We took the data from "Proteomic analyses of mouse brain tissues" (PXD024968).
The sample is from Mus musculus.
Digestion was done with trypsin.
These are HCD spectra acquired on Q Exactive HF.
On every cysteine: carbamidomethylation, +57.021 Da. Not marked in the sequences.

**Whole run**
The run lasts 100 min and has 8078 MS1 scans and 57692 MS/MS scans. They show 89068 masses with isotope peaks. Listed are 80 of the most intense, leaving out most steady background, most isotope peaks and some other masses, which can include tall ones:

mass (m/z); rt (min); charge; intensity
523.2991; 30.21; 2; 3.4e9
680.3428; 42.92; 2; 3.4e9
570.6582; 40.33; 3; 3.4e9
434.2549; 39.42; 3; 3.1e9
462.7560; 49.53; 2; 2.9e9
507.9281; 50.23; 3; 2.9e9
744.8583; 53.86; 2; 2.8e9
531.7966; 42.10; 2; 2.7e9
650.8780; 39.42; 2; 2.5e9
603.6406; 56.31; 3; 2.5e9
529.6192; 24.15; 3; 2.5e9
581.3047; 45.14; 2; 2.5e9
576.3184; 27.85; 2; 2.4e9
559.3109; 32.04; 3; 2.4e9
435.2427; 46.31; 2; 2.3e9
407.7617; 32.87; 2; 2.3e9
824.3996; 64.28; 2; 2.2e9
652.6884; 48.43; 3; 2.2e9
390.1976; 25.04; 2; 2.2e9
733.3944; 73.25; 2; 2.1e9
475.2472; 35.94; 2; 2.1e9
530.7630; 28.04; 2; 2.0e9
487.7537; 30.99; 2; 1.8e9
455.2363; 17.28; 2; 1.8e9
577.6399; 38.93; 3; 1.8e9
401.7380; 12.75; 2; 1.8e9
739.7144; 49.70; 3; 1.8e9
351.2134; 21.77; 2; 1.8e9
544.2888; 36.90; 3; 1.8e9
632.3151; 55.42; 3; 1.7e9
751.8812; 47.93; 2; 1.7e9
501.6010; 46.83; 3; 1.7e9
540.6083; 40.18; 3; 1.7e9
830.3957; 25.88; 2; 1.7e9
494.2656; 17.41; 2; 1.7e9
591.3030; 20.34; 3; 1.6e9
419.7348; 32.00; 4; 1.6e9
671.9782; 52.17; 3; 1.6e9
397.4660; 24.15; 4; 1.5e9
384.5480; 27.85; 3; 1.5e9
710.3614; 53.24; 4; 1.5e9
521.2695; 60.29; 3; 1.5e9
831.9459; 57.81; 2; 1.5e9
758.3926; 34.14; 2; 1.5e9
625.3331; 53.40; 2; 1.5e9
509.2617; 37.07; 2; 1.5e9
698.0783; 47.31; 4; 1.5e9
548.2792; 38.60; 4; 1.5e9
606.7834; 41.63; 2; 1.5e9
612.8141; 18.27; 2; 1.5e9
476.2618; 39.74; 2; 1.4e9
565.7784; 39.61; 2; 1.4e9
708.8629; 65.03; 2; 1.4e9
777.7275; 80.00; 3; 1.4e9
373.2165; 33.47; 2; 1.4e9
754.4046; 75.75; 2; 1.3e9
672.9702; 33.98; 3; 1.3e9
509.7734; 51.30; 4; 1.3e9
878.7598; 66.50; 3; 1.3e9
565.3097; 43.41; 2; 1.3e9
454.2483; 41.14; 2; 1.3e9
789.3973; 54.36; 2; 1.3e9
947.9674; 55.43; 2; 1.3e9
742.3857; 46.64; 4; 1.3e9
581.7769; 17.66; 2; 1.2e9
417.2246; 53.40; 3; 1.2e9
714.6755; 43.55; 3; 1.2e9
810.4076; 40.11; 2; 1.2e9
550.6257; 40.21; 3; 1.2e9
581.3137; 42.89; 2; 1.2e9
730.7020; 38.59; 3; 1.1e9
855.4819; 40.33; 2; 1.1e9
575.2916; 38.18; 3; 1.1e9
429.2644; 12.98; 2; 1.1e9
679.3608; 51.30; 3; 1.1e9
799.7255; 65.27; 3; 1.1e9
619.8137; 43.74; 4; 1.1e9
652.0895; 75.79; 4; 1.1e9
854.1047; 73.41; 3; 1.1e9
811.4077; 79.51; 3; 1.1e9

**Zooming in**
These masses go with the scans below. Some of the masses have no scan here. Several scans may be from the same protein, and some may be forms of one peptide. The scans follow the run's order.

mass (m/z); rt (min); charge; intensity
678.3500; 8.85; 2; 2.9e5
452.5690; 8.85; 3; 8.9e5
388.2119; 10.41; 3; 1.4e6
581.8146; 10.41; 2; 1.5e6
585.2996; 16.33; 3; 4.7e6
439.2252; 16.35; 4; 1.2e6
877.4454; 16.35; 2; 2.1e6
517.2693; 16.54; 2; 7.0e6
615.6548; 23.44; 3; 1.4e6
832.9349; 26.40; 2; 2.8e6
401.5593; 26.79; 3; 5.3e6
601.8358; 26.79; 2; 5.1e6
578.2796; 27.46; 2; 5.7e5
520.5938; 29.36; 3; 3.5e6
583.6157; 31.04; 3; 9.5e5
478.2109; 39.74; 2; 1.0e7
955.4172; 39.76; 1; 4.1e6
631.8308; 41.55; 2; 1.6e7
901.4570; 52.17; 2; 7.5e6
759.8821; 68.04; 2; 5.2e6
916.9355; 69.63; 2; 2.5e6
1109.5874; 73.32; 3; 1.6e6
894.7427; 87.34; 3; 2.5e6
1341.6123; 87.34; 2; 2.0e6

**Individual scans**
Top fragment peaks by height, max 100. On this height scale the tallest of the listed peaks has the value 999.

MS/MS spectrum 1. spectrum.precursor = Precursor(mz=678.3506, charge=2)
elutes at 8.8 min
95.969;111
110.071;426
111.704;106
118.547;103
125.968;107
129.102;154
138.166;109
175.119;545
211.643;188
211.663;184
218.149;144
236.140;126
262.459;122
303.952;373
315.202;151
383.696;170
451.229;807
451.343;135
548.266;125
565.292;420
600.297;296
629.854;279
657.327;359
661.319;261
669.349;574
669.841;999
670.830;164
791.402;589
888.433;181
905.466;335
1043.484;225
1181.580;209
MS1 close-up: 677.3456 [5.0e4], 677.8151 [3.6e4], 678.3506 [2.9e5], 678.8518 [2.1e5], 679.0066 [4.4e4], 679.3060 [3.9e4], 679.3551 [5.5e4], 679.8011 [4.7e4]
Matches:
1) RRHDKPDFER	0.99
From: Titin (Ttn, A2ASS6)
Assigned peaks: y1 at 175.12, y3 at 451.23, y6 at 791.40, y8 at 1043.48, y9^2+ at 600.30, b4 at 565.29, b7 at 905.47, b9 at 1181.58, b4-NH3 at 548.27, b7-NH3 at 888.43, immonium H at 110.07

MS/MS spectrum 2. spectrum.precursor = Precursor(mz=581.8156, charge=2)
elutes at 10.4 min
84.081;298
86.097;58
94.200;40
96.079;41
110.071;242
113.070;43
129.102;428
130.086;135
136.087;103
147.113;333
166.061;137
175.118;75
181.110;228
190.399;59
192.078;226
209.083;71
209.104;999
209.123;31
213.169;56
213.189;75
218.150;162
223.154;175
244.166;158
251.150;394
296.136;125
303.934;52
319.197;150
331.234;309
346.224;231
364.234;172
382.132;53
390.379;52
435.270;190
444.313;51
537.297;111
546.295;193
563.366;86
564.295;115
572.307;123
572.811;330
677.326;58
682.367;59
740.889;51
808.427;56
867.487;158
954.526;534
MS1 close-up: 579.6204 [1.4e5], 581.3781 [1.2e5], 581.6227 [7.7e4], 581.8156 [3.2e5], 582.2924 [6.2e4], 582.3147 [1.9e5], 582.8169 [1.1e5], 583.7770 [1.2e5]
Matches:
1) AHSGKYSITAK	0.99
From: Titin (Ttn, A2ASS6)
Assigned peaks: y1 at 147.11, y2 at 218.15, y3 at 319.20, y6 at 682.37, y8 at 867.49, y9 at 954.53, y10^2+ at 546.30, b2 at 209.10, b3 at 296.14, y1-H2O at 129.10, y1-NH3 at 130.09, y10-H2O^2+ at 537.30, a2 at 181.11, precursor-H2O^2+ at 572.81, immonium K-NH3 at 84.08, immonium L/I at 86.10, immonium H at 110.07

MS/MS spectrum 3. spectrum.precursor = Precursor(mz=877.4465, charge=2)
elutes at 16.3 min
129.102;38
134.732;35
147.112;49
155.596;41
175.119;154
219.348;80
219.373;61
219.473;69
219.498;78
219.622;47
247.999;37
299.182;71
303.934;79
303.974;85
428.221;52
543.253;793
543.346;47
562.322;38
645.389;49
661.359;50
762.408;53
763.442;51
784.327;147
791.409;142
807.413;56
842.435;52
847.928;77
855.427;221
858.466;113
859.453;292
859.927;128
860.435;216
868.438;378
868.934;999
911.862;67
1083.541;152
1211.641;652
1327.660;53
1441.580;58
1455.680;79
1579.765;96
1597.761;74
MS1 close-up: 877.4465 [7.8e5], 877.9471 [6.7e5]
Matches:
1) AAREDKGTYTITASNR	0.90
From: Titin (Ttn, A2ASS6)
Assigned peaks: y1 at 175.12, y6 at 661.36, y7 at 762.41, y10 at 1083.54, y11 at 1211.64, b3 at 299.18, b4 at 428.22, b5 at 543.25, b15 at 1579.77, precursor-H2O^2+ at 868.44, precursor-NH3^2+ at 868.93

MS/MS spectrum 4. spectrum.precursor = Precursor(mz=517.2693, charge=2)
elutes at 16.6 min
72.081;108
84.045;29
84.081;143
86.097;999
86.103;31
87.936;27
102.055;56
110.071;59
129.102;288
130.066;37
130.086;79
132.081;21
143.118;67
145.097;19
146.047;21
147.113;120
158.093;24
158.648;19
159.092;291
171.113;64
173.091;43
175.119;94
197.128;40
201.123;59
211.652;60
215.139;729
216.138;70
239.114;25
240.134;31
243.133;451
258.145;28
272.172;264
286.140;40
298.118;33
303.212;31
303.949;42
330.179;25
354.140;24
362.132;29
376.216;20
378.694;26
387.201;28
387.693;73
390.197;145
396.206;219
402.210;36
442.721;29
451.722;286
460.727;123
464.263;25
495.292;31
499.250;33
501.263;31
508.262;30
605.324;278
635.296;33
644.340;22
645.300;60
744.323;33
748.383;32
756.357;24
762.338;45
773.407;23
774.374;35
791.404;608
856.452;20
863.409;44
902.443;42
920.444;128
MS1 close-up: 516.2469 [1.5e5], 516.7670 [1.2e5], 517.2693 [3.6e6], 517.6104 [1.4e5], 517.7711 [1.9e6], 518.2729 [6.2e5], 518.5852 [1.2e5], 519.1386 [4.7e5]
Matches:
1) IEWSKNEK	0.99
From: Titin (Ttn, A2ASS6)
Assigned peaks: y1 at 147.11, y3 at 390.20, y5 at 605.32, y6 at 791.40, y6^2+ at 396.21, y7 at 920.44, y7^2+ at 460.73, b2 at 243.13, b5 at 644.34, y1-H2O at 129.10, y1-NH3 at 130.09, y2-H2O at 258.15, y4-NH3 at 501.26, y6-NH3 at 774.37, y6-H2O^2+ at 387.20, y6-NH3^2+ at 387.69, y7-H2O at 902.44, y7-H2O^2+ at 451.72, a2 at 215.14, precursor-H2O^2+ at 508.26, internal-SKN at 330.18, internal-WSK at 402.21, immonium E-H2O at 84.05, immonium K-NH3 at 84.08, immonium L/I at 86.10, immonium E at 102.06, immonium W at 159.09

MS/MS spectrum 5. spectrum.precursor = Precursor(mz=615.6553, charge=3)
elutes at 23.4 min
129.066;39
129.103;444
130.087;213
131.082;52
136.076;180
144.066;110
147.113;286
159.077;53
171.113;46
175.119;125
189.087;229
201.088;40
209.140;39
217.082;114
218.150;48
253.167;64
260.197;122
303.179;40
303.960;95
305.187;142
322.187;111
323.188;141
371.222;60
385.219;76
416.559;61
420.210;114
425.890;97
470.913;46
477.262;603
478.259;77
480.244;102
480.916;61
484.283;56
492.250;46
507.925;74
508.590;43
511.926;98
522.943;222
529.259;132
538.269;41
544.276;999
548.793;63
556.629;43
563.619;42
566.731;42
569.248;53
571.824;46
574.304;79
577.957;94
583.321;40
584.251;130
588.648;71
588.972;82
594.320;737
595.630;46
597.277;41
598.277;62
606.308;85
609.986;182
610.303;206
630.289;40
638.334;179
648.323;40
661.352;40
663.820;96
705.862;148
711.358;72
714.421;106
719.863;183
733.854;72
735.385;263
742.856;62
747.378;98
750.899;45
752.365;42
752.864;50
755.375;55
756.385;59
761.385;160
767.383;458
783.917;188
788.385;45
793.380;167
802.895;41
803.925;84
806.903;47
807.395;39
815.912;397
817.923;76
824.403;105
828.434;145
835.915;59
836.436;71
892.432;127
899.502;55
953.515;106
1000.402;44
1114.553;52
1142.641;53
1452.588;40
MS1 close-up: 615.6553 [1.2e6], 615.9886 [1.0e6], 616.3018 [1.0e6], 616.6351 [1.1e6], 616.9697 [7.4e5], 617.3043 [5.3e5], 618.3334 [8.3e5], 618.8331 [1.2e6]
Matches:
1) IRDSLRPDHGQYM[Oxidation]IK	0.99
From: Titin (Ttn, A2ASS6)
Assigned peaks: y1 at 147.11, y2 at 260.20, y6 at 755.38, y7 at 892.43, y13^2+ at 788.39, y14^3+ at 577.96, b3 at 385.22, b6^2+ at 371.22, b8 at 953.52, b8^2+ at 477.26, b10^2+ at 574.30, b11^2+ at 638.33, b12^2+ at 719.86, b13^2+ at 793.38, y1-H2O at 129.10, y1-NH3 at 130.09, y7-CH4SO at 828.43, y13-CH4SO^2+ at 756.39, b2-NH3 at 253.17, precursor-CH4SO^3+ at 594.32, immonium Y at 136.08

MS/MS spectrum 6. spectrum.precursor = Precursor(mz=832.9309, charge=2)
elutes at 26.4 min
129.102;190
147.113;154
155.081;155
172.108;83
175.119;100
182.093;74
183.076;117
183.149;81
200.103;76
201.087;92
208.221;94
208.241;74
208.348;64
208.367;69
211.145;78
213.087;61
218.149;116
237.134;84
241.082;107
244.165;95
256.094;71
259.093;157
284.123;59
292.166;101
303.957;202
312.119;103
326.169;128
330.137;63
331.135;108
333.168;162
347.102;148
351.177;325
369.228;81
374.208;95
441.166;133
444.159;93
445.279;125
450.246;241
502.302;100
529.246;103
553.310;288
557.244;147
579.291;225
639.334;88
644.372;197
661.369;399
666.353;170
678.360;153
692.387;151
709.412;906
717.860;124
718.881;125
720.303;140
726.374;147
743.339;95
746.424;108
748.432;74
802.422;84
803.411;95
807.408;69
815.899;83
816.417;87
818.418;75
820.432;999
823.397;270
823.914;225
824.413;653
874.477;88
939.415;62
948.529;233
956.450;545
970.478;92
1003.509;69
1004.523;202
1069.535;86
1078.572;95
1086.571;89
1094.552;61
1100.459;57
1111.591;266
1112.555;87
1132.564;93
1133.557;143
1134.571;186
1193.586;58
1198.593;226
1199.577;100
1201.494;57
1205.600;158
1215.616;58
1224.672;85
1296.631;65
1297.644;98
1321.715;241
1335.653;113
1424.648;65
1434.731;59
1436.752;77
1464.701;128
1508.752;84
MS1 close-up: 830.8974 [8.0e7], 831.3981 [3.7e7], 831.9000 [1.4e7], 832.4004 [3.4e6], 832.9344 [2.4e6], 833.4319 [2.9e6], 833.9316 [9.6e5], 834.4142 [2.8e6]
Matches:
1) NVHVEVYDRPSPPR	0.99
From: Titin (Ttn, A2ASS6)
Assigned peaks: y1 at 175.12, y3 at 369.23, y5 at 553.31, y6 at 709.41, y9 at 1086.57, y10 at 1215.62, y12^2+ at 726.37, b3 at 351.18, b4 at 450.25, b5 at 579.29, b6 at 678.36, b8 at 956.45, b9 at 1112.56, b11 at 1296.63, y6-NH3 at 692.39, y7-NH3 at 807.41, y8-NH3 at 970.48, y9-NH3 at 1069.54, y10-NH3 at 1198.59, y11-NH3 at 1297.64, y12-NH3 at 1434.73, y12-NH3^2+ at 717.86, b3-H2O at 333.17, b8-NH3 at 939.42, b9-H2O at 1094.55, precursor-H2O^2+ at 823.91, precursor-NH3^2+ at 824.41

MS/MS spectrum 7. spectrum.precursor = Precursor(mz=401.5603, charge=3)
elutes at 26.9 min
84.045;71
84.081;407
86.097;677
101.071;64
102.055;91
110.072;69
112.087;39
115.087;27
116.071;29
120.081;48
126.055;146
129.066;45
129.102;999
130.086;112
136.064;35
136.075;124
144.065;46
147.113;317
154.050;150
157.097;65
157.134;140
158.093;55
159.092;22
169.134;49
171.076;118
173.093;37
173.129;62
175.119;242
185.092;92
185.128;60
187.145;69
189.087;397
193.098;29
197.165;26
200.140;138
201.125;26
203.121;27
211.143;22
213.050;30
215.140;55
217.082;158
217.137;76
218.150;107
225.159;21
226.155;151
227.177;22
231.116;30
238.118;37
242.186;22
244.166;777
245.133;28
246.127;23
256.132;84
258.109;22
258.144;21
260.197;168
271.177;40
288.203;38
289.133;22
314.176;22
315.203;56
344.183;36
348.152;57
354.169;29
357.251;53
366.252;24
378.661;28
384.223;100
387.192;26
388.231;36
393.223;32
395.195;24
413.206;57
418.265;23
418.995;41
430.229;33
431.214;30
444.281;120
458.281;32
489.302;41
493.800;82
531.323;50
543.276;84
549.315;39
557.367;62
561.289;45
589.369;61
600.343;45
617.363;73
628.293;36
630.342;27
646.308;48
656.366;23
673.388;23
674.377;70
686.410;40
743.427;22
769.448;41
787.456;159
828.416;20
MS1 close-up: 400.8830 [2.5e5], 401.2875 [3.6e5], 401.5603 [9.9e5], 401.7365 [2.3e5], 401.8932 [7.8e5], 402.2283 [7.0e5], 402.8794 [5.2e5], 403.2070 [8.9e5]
Matches:
1) SEAKTELSIPK	0.99
From: Titin (Ttn, A2ASS6)
Assigned peaks: y1 at 147.11, y2 at 244.17, y3 at 357.25, y4 at 444.28, y5 at 557.37, y6 at 686.41, y7 at 787.46, y8^2+ at 458.28, y9^2+ at 493.80, b2 at 217.08, b6 at 646.31, y1-H2O at 129.10, y1-NH3 at 130.09, y2-H2O at 226.16, y7-H2O at 769.45, y10-H2O^2+ at 549.32, b6-H2O at 628.29, b8-H2O at 828.42, a2 at 189.09, internal-TEL at 344.18, internal-EAKT at 430.23, internal-TELS at 431.21, immonium E-H2O at 84.05, immonium K-NH3 at 84.08, immonium L/I at 86.10, immonium E at 102.06

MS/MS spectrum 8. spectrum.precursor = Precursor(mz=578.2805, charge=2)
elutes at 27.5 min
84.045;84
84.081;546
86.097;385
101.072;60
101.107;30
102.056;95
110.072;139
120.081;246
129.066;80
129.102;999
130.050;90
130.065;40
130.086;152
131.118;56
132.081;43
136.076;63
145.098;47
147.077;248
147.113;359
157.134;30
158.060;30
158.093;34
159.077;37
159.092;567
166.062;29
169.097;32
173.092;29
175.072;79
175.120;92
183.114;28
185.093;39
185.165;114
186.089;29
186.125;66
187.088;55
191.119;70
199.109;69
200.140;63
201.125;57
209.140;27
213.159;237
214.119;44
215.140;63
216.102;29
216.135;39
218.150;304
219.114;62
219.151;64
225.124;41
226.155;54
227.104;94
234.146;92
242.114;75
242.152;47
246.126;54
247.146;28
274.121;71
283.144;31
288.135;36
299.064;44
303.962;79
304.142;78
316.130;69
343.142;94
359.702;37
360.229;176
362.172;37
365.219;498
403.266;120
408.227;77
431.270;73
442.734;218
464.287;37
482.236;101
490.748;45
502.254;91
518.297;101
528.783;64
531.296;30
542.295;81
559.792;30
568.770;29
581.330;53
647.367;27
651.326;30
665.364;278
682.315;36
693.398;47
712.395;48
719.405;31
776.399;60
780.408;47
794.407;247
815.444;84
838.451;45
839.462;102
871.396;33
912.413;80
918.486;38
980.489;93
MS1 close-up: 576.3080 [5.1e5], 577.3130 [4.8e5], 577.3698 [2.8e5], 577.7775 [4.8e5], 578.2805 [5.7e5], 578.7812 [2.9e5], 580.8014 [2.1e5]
Matches:
1) SSWEFDGKAK isolated at M+1	0.99
From: Titin (Ttn, A2ASS6)
Assigned peaks: y1 at 147.11, y2 at 218.15, y4 at 403.27, y5 at 518.30, y6 at 665.36, y7 at 794.41, y8 at 980.49, y8^2+ at 490.75, b2 at 175.07, y1-H2O at 129.10, y1-NH3 at 130.09, y2-H2O at 200.14, y2-NH3 at 201.13, y7-H2O at 776.40, y8-NH3^2+ at 482.24, b3-H2O at 343.14, a2 at 147.08, precursor-H2O^2+ at 568.77, immonium E-H2O at 84.05, immonium K-NH3 at 84.08, immonium K at 101.11, immonium E at 102.06, immonium F at 120.08, immonium W at 159.09

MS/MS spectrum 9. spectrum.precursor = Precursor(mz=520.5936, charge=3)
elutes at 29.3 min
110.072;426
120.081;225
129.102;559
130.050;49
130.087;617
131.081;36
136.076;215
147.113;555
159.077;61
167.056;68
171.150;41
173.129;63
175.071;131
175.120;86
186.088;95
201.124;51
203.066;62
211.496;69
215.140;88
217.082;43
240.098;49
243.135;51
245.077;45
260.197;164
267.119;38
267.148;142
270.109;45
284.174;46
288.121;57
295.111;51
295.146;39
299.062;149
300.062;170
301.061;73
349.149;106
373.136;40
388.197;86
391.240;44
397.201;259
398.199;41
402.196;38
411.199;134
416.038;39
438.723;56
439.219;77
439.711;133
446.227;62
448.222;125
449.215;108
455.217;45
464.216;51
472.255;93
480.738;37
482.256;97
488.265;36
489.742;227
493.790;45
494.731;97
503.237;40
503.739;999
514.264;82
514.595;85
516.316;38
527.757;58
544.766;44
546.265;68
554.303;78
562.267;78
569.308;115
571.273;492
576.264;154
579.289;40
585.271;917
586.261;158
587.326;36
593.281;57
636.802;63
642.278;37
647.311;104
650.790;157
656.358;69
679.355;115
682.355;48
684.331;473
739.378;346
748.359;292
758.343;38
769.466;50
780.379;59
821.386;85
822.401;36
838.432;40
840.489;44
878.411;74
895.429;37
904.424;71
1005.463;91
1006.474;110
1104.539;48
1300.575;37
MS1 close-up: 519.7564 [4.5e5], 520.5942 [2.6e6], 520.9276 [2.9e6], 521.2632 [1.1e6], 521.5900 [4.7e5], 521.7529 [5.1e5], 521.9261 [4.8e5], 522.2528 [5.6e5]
Relative to scan 5, this peptide measures about 285.19 Da lighter. Recurring here: that scan's y1 and y2. Moved by the same mass, divided by the ion's charge: that scan's b13^2+ to 650.79 (b11^2+ here).
Matches:
1) DSLRPDHGQYMIK	0.99
From: Titin (Ttn, A2ASS6)
Assigned peaks: y1 at 147.11, y2 at 260.20, y3 at 391.24, y4 at 554.30, y5 at 682.36, y6 at 739.38, y7^2+ at 438.72, y9^2+ at 544.77, y11^2+ at 679.36, b2 at 203.07, b4 at 472.26, b5 at 569.31, b6 at 684.33, b7 at 821.39, b7^2+ at 411.20, b8 at 878.41, b8^2+ at 439.71, b9 at 1006.47, b9^2+ at 503.74, b10^2+ at 585.27, b11 at 1300.58, b11^2+ at 650.79, y1-H2O at 129.10, y1-NH3 at 130.09, b4-NH3 at 455.22, b7-H2O^2+ at 402.20, b9-H2O^2+ at 494.73, b10-H2O^2+ at 576.26, b11-NH3^2+ at 642.28, a2 at 175.07, precursor-H2O^3+ at 514.60, internal-SL-CO at 173.13, internal-GQ at 186.09, internal-SL at 201.12, internal-YM at 295.11, internal-GQY at 349.15, immonium H at 110.07, immonium Y at 136.08

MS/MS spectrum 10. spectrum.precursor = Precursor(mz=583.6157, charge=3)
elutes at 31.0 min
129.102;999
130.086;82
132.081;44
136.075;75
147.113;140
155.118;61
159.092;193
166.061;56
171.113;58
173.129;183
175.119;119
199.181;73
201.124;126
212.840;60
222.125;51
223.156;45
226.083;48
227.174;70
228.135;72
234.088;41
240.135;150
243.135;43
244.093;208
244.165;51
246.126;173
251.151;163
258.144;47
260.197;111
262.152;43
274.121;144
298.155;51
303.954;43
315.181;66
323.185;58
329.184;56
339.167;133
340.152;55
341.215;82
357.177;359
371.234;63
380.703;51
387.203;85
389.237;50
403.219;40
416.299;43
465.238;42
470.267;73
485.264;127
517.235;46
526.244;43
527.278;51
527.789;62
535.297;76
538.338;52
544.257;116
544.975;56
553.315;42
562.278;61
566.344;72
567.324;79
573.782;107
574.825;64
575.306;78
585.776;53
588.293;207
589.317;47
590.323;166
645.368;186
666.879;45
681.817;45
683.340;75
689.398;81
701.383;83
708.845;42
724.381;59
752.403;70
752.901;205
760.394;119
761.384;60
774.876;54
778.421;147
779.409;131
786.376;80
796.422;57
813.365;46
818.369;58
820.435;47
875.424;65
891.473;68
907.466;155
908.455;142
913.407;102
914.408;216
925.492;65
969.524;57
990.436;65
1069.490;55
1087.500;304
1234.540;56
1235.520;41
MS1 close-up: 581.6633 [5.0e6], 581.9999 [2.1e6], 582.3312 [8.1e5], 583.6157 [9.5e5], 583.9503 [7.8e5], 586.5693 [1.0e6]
Matches:
1) LSWKM[Oxidation]PDDDGGDRIK	0.99
From: Titin (Ttn, A2ASS6)
Assigned peaks: y1 at 147.11, y2 at 260.20, y3 at 416.30, y6 at 645.37, y6^2+ at 323.19, y7 at 760.39, y7^2+ at 380.70, y8 at 875.42, y10 at 1087.50, y10^2+ at 544.26, y11 at 1234.54, y12^2+ at 681.82, y14^2+ at 818.37, b2 at 201.12, b3 at 387.20, y1-H2O at 129.10, y1-NH3 at 130.09, y10-H2O at 1069.49, y14-CH4SO^2+ at 786.38, a2 at 173.13, precursor-CH4SO^3+ at 562.28, immonium W at 159.09

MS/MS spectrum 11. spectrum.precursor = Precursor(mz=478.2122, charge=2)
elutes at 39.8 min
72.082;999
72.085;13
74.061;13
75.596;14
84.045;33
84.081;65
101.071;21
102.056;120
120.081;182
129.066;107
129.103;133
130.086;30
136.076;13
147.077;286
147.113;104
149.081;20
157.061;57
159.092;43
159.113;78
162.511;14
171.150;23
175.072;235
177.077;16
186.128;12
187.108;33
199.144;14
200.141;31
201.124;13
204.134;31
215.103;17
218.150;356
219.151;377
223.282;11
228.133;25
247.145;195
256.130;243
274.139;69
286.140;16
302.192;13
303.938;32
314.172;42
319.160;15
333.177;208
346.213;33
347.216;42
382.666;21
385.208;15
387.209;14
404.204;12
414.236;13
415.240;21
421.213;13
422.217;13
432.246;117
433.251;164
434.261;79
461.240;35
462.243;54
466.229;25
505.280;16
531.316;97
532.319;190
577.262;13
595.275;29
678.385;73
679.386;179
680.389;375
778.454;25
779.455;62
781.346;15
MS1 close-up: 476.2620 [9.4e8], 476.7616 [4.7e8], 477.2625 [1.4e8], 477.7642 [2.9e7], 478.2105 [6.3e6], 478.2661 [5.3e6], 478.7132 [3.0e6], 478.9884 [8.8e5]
Matches:
1) SSWEFDGK	0.99
From: Titin (Ttn, A2ASS6)
Assigned peaks: y1 at 147.11, y2 at 204.13, y3 at 319.16, y4 at 466.23, y5 at 595.28, y6 at 781.35, b2 at 175.07, y1-H2O at 129.10, y1-NH3 at 130.09, y2-NH3 at 187.11, y5-H2O at 577.26, y6-NH3^2+ at 382.67, b2-H2O at 157.06, a2 at 147.08, immonium E-H2O at 84.05, immonium K-NH3 at 84.08, immonium E at 102.06, immonium F at 120.08, immonium W at 159.09

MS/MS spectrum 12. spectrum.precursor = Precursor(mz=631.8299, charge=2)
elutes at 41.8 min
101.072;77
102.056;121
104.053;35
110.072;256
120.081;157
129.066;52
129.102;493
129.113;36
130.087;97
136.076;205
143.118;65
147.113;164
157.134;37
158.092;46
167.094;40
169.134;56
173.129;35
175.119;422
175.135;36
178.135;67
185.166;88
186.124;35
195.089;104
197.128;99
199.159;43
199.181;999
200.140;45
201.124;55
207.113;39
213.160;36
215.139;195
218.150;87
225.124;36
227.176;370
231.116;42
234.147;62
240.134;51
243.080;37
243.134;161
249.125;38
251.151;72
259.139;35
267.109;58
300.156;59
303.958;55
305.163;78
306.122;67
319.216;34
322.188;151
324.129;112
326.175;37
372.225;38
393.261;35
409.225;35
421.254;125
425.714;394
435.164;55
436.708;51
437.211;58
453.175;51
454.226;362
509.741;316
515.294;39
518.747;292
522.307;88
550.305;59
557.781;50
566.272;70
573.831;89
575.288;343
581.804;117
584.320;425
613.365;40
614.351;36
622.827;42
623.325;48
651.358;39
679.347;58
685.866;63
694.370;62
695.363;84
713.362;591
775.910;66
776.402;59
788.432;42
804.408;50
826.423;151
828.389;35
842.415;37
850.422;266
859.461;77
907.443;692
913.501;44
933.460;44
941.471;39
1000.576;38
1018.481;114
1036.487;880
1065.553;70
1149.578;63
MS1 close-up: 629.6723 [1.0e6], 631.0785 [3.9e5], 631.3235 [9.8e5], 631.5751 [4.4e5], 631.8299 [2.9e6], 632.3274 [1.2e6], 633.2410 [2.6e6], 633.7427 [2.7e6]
Matches:
1) LLEGHEYVFR	0.99
From: Titin (Ttn, A2ASS6)
Assigned peaks: y1 at 175.12, y2 at 322.19, y3 at 421.25, y4 at 584.32, y5 at 713.36, y6 at 850.42, y6^2+ at 425.71, y7 at 907.44, y7^2+ at 454.23, y8 at 1036.49, y8^2+ at 518.75, y9 at 1149.58, y9^2+ at 575.29, b2 at 227.18, b5 at 550.31, b6 at 679.35, b8 at 941.47, y1-NH3 at 158.09, y2-NH3 at 305.16, y8-H2O at 1018.48, y8-H2O^2+ at 509.74, a2 at 199.18, a5 at 522.31, precursor-H2O^2+ at 622.83, internal-GH-CO at 167.09, internal-GH at 195.09, internal-LE-CO at 215.14, internal-LE-H2O at 225.12, internal-LE at 243.13, internal-HE at 267.11, internal-LEG at 300.16, internal-EGH-H2O at 306.12, internal-EGH at 324.13, internal-LEGH at 437.21, internal-EGHE at 453.18, immonium E at 102.06, immonium H at 110.07, immonium F at 120.08, immonium R at 129.11, immonium Y at 136.08, precursor-H2O^2+ isotope at 623.33

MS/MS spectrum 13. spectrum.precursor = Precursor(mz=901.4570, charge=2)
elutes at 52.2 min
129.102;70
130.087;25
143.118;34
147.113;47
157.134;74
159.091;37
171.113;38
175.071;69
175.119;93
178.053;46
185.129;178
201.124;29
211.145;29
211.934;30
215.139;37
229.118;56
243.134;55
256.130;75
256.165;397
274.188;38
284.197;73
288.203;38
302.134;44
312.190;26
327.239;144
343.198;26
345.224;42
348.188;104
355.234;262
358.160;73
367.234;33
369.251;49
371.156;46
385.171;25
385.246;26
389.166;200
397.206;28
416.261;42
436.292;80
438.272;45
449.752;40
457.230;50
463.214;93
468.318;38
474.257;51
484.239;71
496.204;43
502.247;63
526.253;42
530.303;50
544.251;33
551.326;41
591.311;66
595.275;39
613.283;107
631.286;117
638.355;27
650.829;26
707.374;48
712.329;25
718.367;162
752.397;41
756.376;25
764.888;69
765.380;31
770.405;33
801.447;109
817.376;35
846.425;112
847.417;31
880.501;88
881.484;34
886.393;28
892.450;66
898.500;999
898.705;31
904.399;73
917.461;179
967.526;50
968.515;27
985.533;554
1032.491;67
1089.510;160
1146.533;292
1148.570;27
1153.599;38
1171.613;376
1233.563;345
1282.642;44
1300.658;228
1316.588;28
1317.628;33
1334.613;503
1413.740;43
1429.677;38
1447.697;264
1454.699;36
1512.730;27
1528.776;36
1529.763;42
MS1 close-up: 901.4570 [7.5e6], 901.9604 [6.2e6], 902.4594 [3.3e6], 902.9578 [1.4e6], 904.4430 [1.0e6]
Matches:
1) SSVDLEWSPPLKDGGSK	0.99
From: Titin (Ttn, A2ASS6)
Assigned peaks: y1 at 147.11, y4 at 348.19, y5 at 463.21, y6 at 591.31, y8 at 801.45, y9 at 898.50, y9^2+ at 449.75, y10 at 985.53, y11 at 1171.61, y12 at 1300.66, y12^2+ at 650.83, y13 at 1413.74, y13^2+ at 707.37, y14 at 1528.78, y14^2+ at 764.89, b2 at 175.07, b4 at 389.17, b5 at 502.25, b6 at 631.29, b7 at 817.38, b8 at 904.40, b13 at 1454.70, b14^2+ at 756.38, y1-H2O at 129.10, y1-NH3 at 130.09, y9-H2O at 880.50, y9-NH3 at 881.48, y10-H2O at 967.53, y10-NH3 at 968.52, y11-H2O at 1153.60, y12-H2O at 1282.64, b3-H2O at 256.13, b4-H2O at 371.16, b5-H2O at 484.24, b6-H2O at 613.28, b8-H2O at 886.39, a5 at 474.26, precursor-H2O^2+ at 892.45, internal-DL-CO at 201.12, internal-PL at 211.15, internal-LE-CO at 215.14, internal-DL at 229.12, internal-LE at 243.13, internal-SVD at 302.13, internal-DLE at 358.16, internal-PPLK at 436.29, internal-VDLE at 457.23, immonium W at 159.09
Looks chimeric with: AIAVLTSGGDAQGMNAAVR [z=2] - y1 at 175.12, b2 at 185.13, b3 at 256.17, y2 at 274.19, y3 at 345.22, b4 at 355.23, y4 at 416.26, b5 at 468.32, y5 at 530.30, y7 at 718.37, y8 at 846.43, y9 at 917.46, y10 at 1032.49, y11 at 1089.51, y12 at 1146.53, y13 at 1233.56, y14 at 1334.61, y15 at 1447.70

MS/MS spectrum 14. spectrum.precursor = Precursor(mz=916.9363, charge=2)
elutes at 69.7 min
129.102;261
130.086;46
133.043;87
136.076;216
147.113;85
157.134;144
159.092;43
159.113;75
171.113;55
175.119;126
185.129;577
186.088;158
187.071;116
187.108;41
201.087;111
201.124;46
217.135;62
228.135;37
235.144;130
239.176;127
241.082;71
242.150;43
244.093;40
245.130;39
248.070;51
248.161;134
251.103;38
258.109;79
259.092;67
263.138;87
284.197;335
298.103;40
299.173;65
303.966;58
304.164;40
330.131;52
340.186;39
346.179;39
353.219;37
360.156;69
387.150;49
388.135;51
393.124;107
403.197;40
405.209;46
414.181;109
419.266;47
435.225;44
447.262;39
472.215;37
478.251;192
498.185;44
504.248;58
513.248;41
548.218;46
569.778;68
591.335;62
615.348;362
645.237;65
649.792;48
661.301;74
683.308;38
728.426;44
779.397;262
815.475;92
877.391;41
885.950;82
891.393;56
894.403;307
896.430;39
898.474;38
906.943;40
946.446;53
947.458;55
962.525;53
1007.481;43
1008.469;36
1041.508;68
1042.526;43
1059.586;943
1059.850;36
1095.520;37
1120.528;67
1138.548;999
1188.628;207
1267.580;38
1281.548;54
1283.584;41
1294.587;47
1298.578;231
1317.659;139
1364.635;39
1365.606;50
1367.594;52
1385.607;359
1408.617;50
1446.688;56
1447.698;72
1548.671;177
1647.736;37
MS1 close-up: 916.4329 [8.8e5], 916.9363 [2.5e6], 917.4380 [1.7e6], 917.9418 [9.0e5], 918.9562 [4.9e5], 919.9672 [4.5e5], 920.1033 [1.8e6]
Matches:
1) GEAEEEEPFSLPLTER	0.99
From: Titin (Ttn, A2ASS6)
Assigned peaks: y1 at 175.12, y2 at 304.16, y3 at 405.21, y5 at 615.35, y6 at 728.43, y7 at 815.48, y8 at 962.53, y9 at 1059.59, y10 at 1188.63, y11 at 1317.66, y12 at 1446.69, b2 at 187.07, b3 at 258.11, b4 at 387.15, b6 at 645.24, b5-H2O at 498.19, internal-EAE at 330.13, internal-EEE at 388.14, y12 isotope at 1447.70
Looks chimeric with: IAVYSCPFDGMITETK [z=2] - y1 at 147.11, b2 at 185.13, y2 at 248.16, b3 at 284.20, b4 at 447.26, y4 at 478.25, y5 at 591.34, y7 at 779.40, y10 at 1138.55, y11 at 1298.58, y12 at 1385.61, y13 at 1548.67, y14 at 1647.74

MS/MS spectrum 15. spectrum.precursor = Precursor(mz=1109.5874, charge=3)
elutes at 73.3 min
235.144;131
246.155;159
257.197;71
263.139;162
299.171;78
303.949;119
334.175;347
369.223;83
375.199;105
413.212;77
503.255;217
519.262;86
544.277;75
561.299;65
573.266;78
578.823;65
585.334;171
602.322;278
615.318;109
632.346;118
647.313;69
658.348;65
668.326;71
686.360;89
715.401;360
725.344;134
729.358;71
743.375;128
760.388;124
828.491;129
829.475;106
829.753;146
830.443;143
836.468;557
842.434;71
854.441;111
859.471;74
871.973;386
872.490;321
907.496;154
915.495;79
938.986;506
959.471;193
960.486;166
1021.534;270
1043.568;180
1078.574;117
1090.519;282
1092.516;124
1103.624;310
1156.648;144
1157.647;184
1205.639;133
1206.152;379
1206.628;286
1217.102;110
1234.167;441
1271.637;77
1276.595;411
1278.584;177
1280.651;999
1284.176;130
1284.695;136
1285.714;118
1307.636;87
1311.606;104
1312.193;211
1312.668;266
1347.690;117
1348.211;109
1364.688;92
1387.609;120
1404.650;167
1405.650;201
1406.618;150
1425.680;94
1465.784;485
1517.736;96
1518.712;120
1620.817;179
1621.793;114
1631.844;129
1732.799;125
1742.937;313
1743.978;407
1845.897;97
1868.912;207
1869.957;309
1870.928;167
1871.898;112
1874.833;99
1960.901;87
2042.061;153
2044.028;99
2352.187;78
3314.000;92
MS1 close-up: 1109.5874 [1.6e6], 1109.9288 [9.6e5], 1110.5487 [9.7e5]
Matches:
1) VYAINAAGVGPASLPSDPVTARDPVAPPGPPFPK isolated at M+1	0.40
2) another sequence or form	0.60
From: Titin (Ttn, A2ASS6), if the peptide is right
Assigned peaks: y5 at 585.33, y8 at 836.47, y9 at 907.50, y11 at 1103.62, y17 at 1742.94, y17^2+ at 871.97, y20 at 2042.06, y20^2+ at 1021.53, y24^2+ at 1205.64, y25^2+ at 1234.17, y27^2+ at 1312.19, y28^2+ at 1347.69, b2 at 263.14, b3 at 334.18, b5 at 561.30, b6 at 632.35, b8 at 760.39, b9 at 859.47, b14 at 1284.70, b5-NH3 at 544.28, b6-NH3 at 615.32, b7-NH3 at 686.36, b8-NH3 at 743.38, b9-NH3 at 842.43, a2 at 235.14, internal-AIN at 299.17

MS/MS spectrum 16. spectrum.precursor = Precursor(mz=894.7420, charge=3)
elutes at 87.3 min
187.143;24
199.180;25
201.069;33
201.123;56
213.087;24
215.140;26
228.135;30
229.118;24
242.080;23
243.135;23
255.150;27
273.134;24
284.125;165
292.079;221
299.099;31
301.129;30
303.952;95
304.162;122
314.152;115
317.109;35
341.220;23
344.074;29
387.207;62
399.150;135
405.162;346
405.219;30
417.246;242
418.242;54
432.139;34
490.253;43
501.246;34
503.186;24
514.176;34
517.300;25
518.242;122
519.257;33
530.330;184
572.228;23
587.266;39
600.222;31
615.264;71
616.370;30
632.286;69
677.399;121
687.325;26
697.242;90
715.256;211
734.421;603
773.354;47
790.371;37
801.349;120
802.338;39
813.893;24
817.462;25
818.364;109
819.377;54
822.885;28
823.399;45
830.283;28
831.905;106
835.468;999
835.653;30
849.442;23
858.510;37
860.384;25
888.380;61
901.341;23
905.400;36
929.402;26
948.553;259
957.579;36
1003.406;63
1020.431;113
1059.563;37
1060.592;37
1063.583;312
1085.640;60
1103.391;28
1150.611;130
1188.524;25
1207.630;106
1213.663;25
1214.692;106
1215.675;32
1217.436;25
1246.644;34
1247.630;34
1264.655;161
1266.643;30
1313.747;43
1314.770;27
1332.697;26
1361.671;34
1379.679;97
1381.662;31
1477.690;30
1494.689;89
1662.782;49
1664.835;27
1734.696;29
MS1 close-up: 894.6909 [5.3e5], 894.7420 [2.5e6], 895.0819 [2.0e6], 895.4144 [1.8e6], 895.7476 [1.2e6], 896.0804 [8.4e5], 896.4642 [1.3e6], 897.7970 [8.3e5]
Matches:
1) MCLLNWSDPADDGGSDITGFIIER	0.99
From: Titin (Ttn, A2ASS6)
Assigned peaks: y2 at 304.16, y3 at 417.25, y4 at 530.33, y5 at 677.40, y6 at 734.42, y7 at 835.47, y7^2+ at 418.24, y8 at 948.55, y9 at 1063.58, y10 at 1150.61, y11 at 1207.63, y12 at 1264.66, y13 at 1379.68, y14 at 1494.69, y16 at 1662.78, y16^2+ at 831.91, b2 at 292.08, b3 at 405.16, b4 at 518.24, b5 at 632.29, b6 at 818.36, b7 at 905.40, b8 at 1020.43, b10 at 1188.52, b16 at 1734.70, y7-H2O at 817.46, y12-H2O at 1246.64, y12-NH3 at 1247.63, y13-H2O at 1361.67, y14-NH3 at 1477.69, y16-NH3^2+ at 823.40, b5-NH3 at 615.26, b6-NH3 at 801.35, b7-NH3 at 888.38, b8-NH3 at 1003.41, a4 at 490.25, a6 at 790.37, internal-IT-CO at 187.14, internal-DI-CO at 201.12, internal-DP at 213.09, internal-IT at 215.14, internal-LN at 228.14, internal-DI at 229.12, internal-IE at 243.14, internal-NW-CO at 273.13, internal-DPA at 284.13, internal-NW at 301.13, internal-DGGS at 317.11, internal-LLN at 341.22, internal-CLL at 387.21, internal-DPAD at 399.15, internal-CLLN at 501.25, internal-NWSD at 503.19

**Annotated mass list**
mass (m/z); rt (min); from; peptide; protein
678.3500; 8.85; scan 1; RRHDKPDFER; Ttn
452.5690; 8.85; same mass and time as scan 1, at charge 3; RRHDKPDFER; Ttn
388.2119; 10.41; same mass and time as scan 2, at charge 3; AHSGKYSITAK; Ttn
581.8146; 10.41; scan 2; AHSGKYSITAK; Ttn
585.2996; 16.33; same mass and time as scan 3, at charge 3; AAREDKGTYTITASNR; Ttn
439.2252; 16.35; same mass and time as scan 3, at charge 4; AAREDKGTYTITASNR; Ttn
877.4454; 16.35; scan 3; AAREDKGTYTITASNR; Ttn
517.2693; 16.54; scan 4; IEWSKNEK; Ttn
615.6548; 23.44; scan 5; IRDSLRPDHGQYM[Oxidation]IK; Ttn
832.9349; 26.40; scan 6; NVHVEVYDRPSPPR; Ttn
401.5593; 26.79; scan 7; SEAKTELSIPK; Ttn
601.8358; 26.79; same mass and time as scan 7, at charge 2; SEAKTELSIPK; Ttn
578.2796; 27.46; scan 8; SSWEFDGKAK isolated at M+1; Ttn
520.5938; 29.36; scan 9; DSLRPDHGQYMIK; Ttn
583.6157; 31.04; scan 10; LSWKM[Oxidation]PDDDGGDRIK; Ttn
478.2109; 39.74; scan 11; SSWEFDGK; Ttn
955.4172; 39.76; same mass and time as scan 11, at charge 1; SSWEFDGK; Ttn
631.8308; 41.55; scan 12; LLEGHEYVFR; Ttn
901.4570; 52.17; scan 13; SSVDLEWSPPLKDGGSK; Ttn
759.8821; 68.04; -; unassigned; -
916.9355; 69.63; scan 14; GEAEEEEPFSLPLTER; Ttn
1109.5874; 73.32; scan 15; VYAINAAGVGPASLPSDPVTARDPVAPPGPPFPK isolated at M+1 (only a guess); Ttn, if the peptide is right
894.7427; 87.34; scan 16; MCLLNWSDPADDGGSDITGFIIER; Ttn
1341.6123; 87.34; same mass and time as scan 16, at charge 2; MCLLNWSDPADDGGSDITGFIIER; Ttn

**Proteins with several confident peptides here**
- Scans 1, 2, 3, 4, 5, 6, 7, 8, 9, 10, 11, 12, 13, 14 and 16: 15 peptides of Titin (Ttn, A2ASS6). These scans cover residues 16527-16542, 16557-16571, 17001-17024, 17123-17132, 17219-17226, 17245-17271, 17278-17291, 17631-17640, 17673-17683, 17719-17733, 18070-18079 and 18224-18240 of its 35213 residues. Scan 15 may belong here too.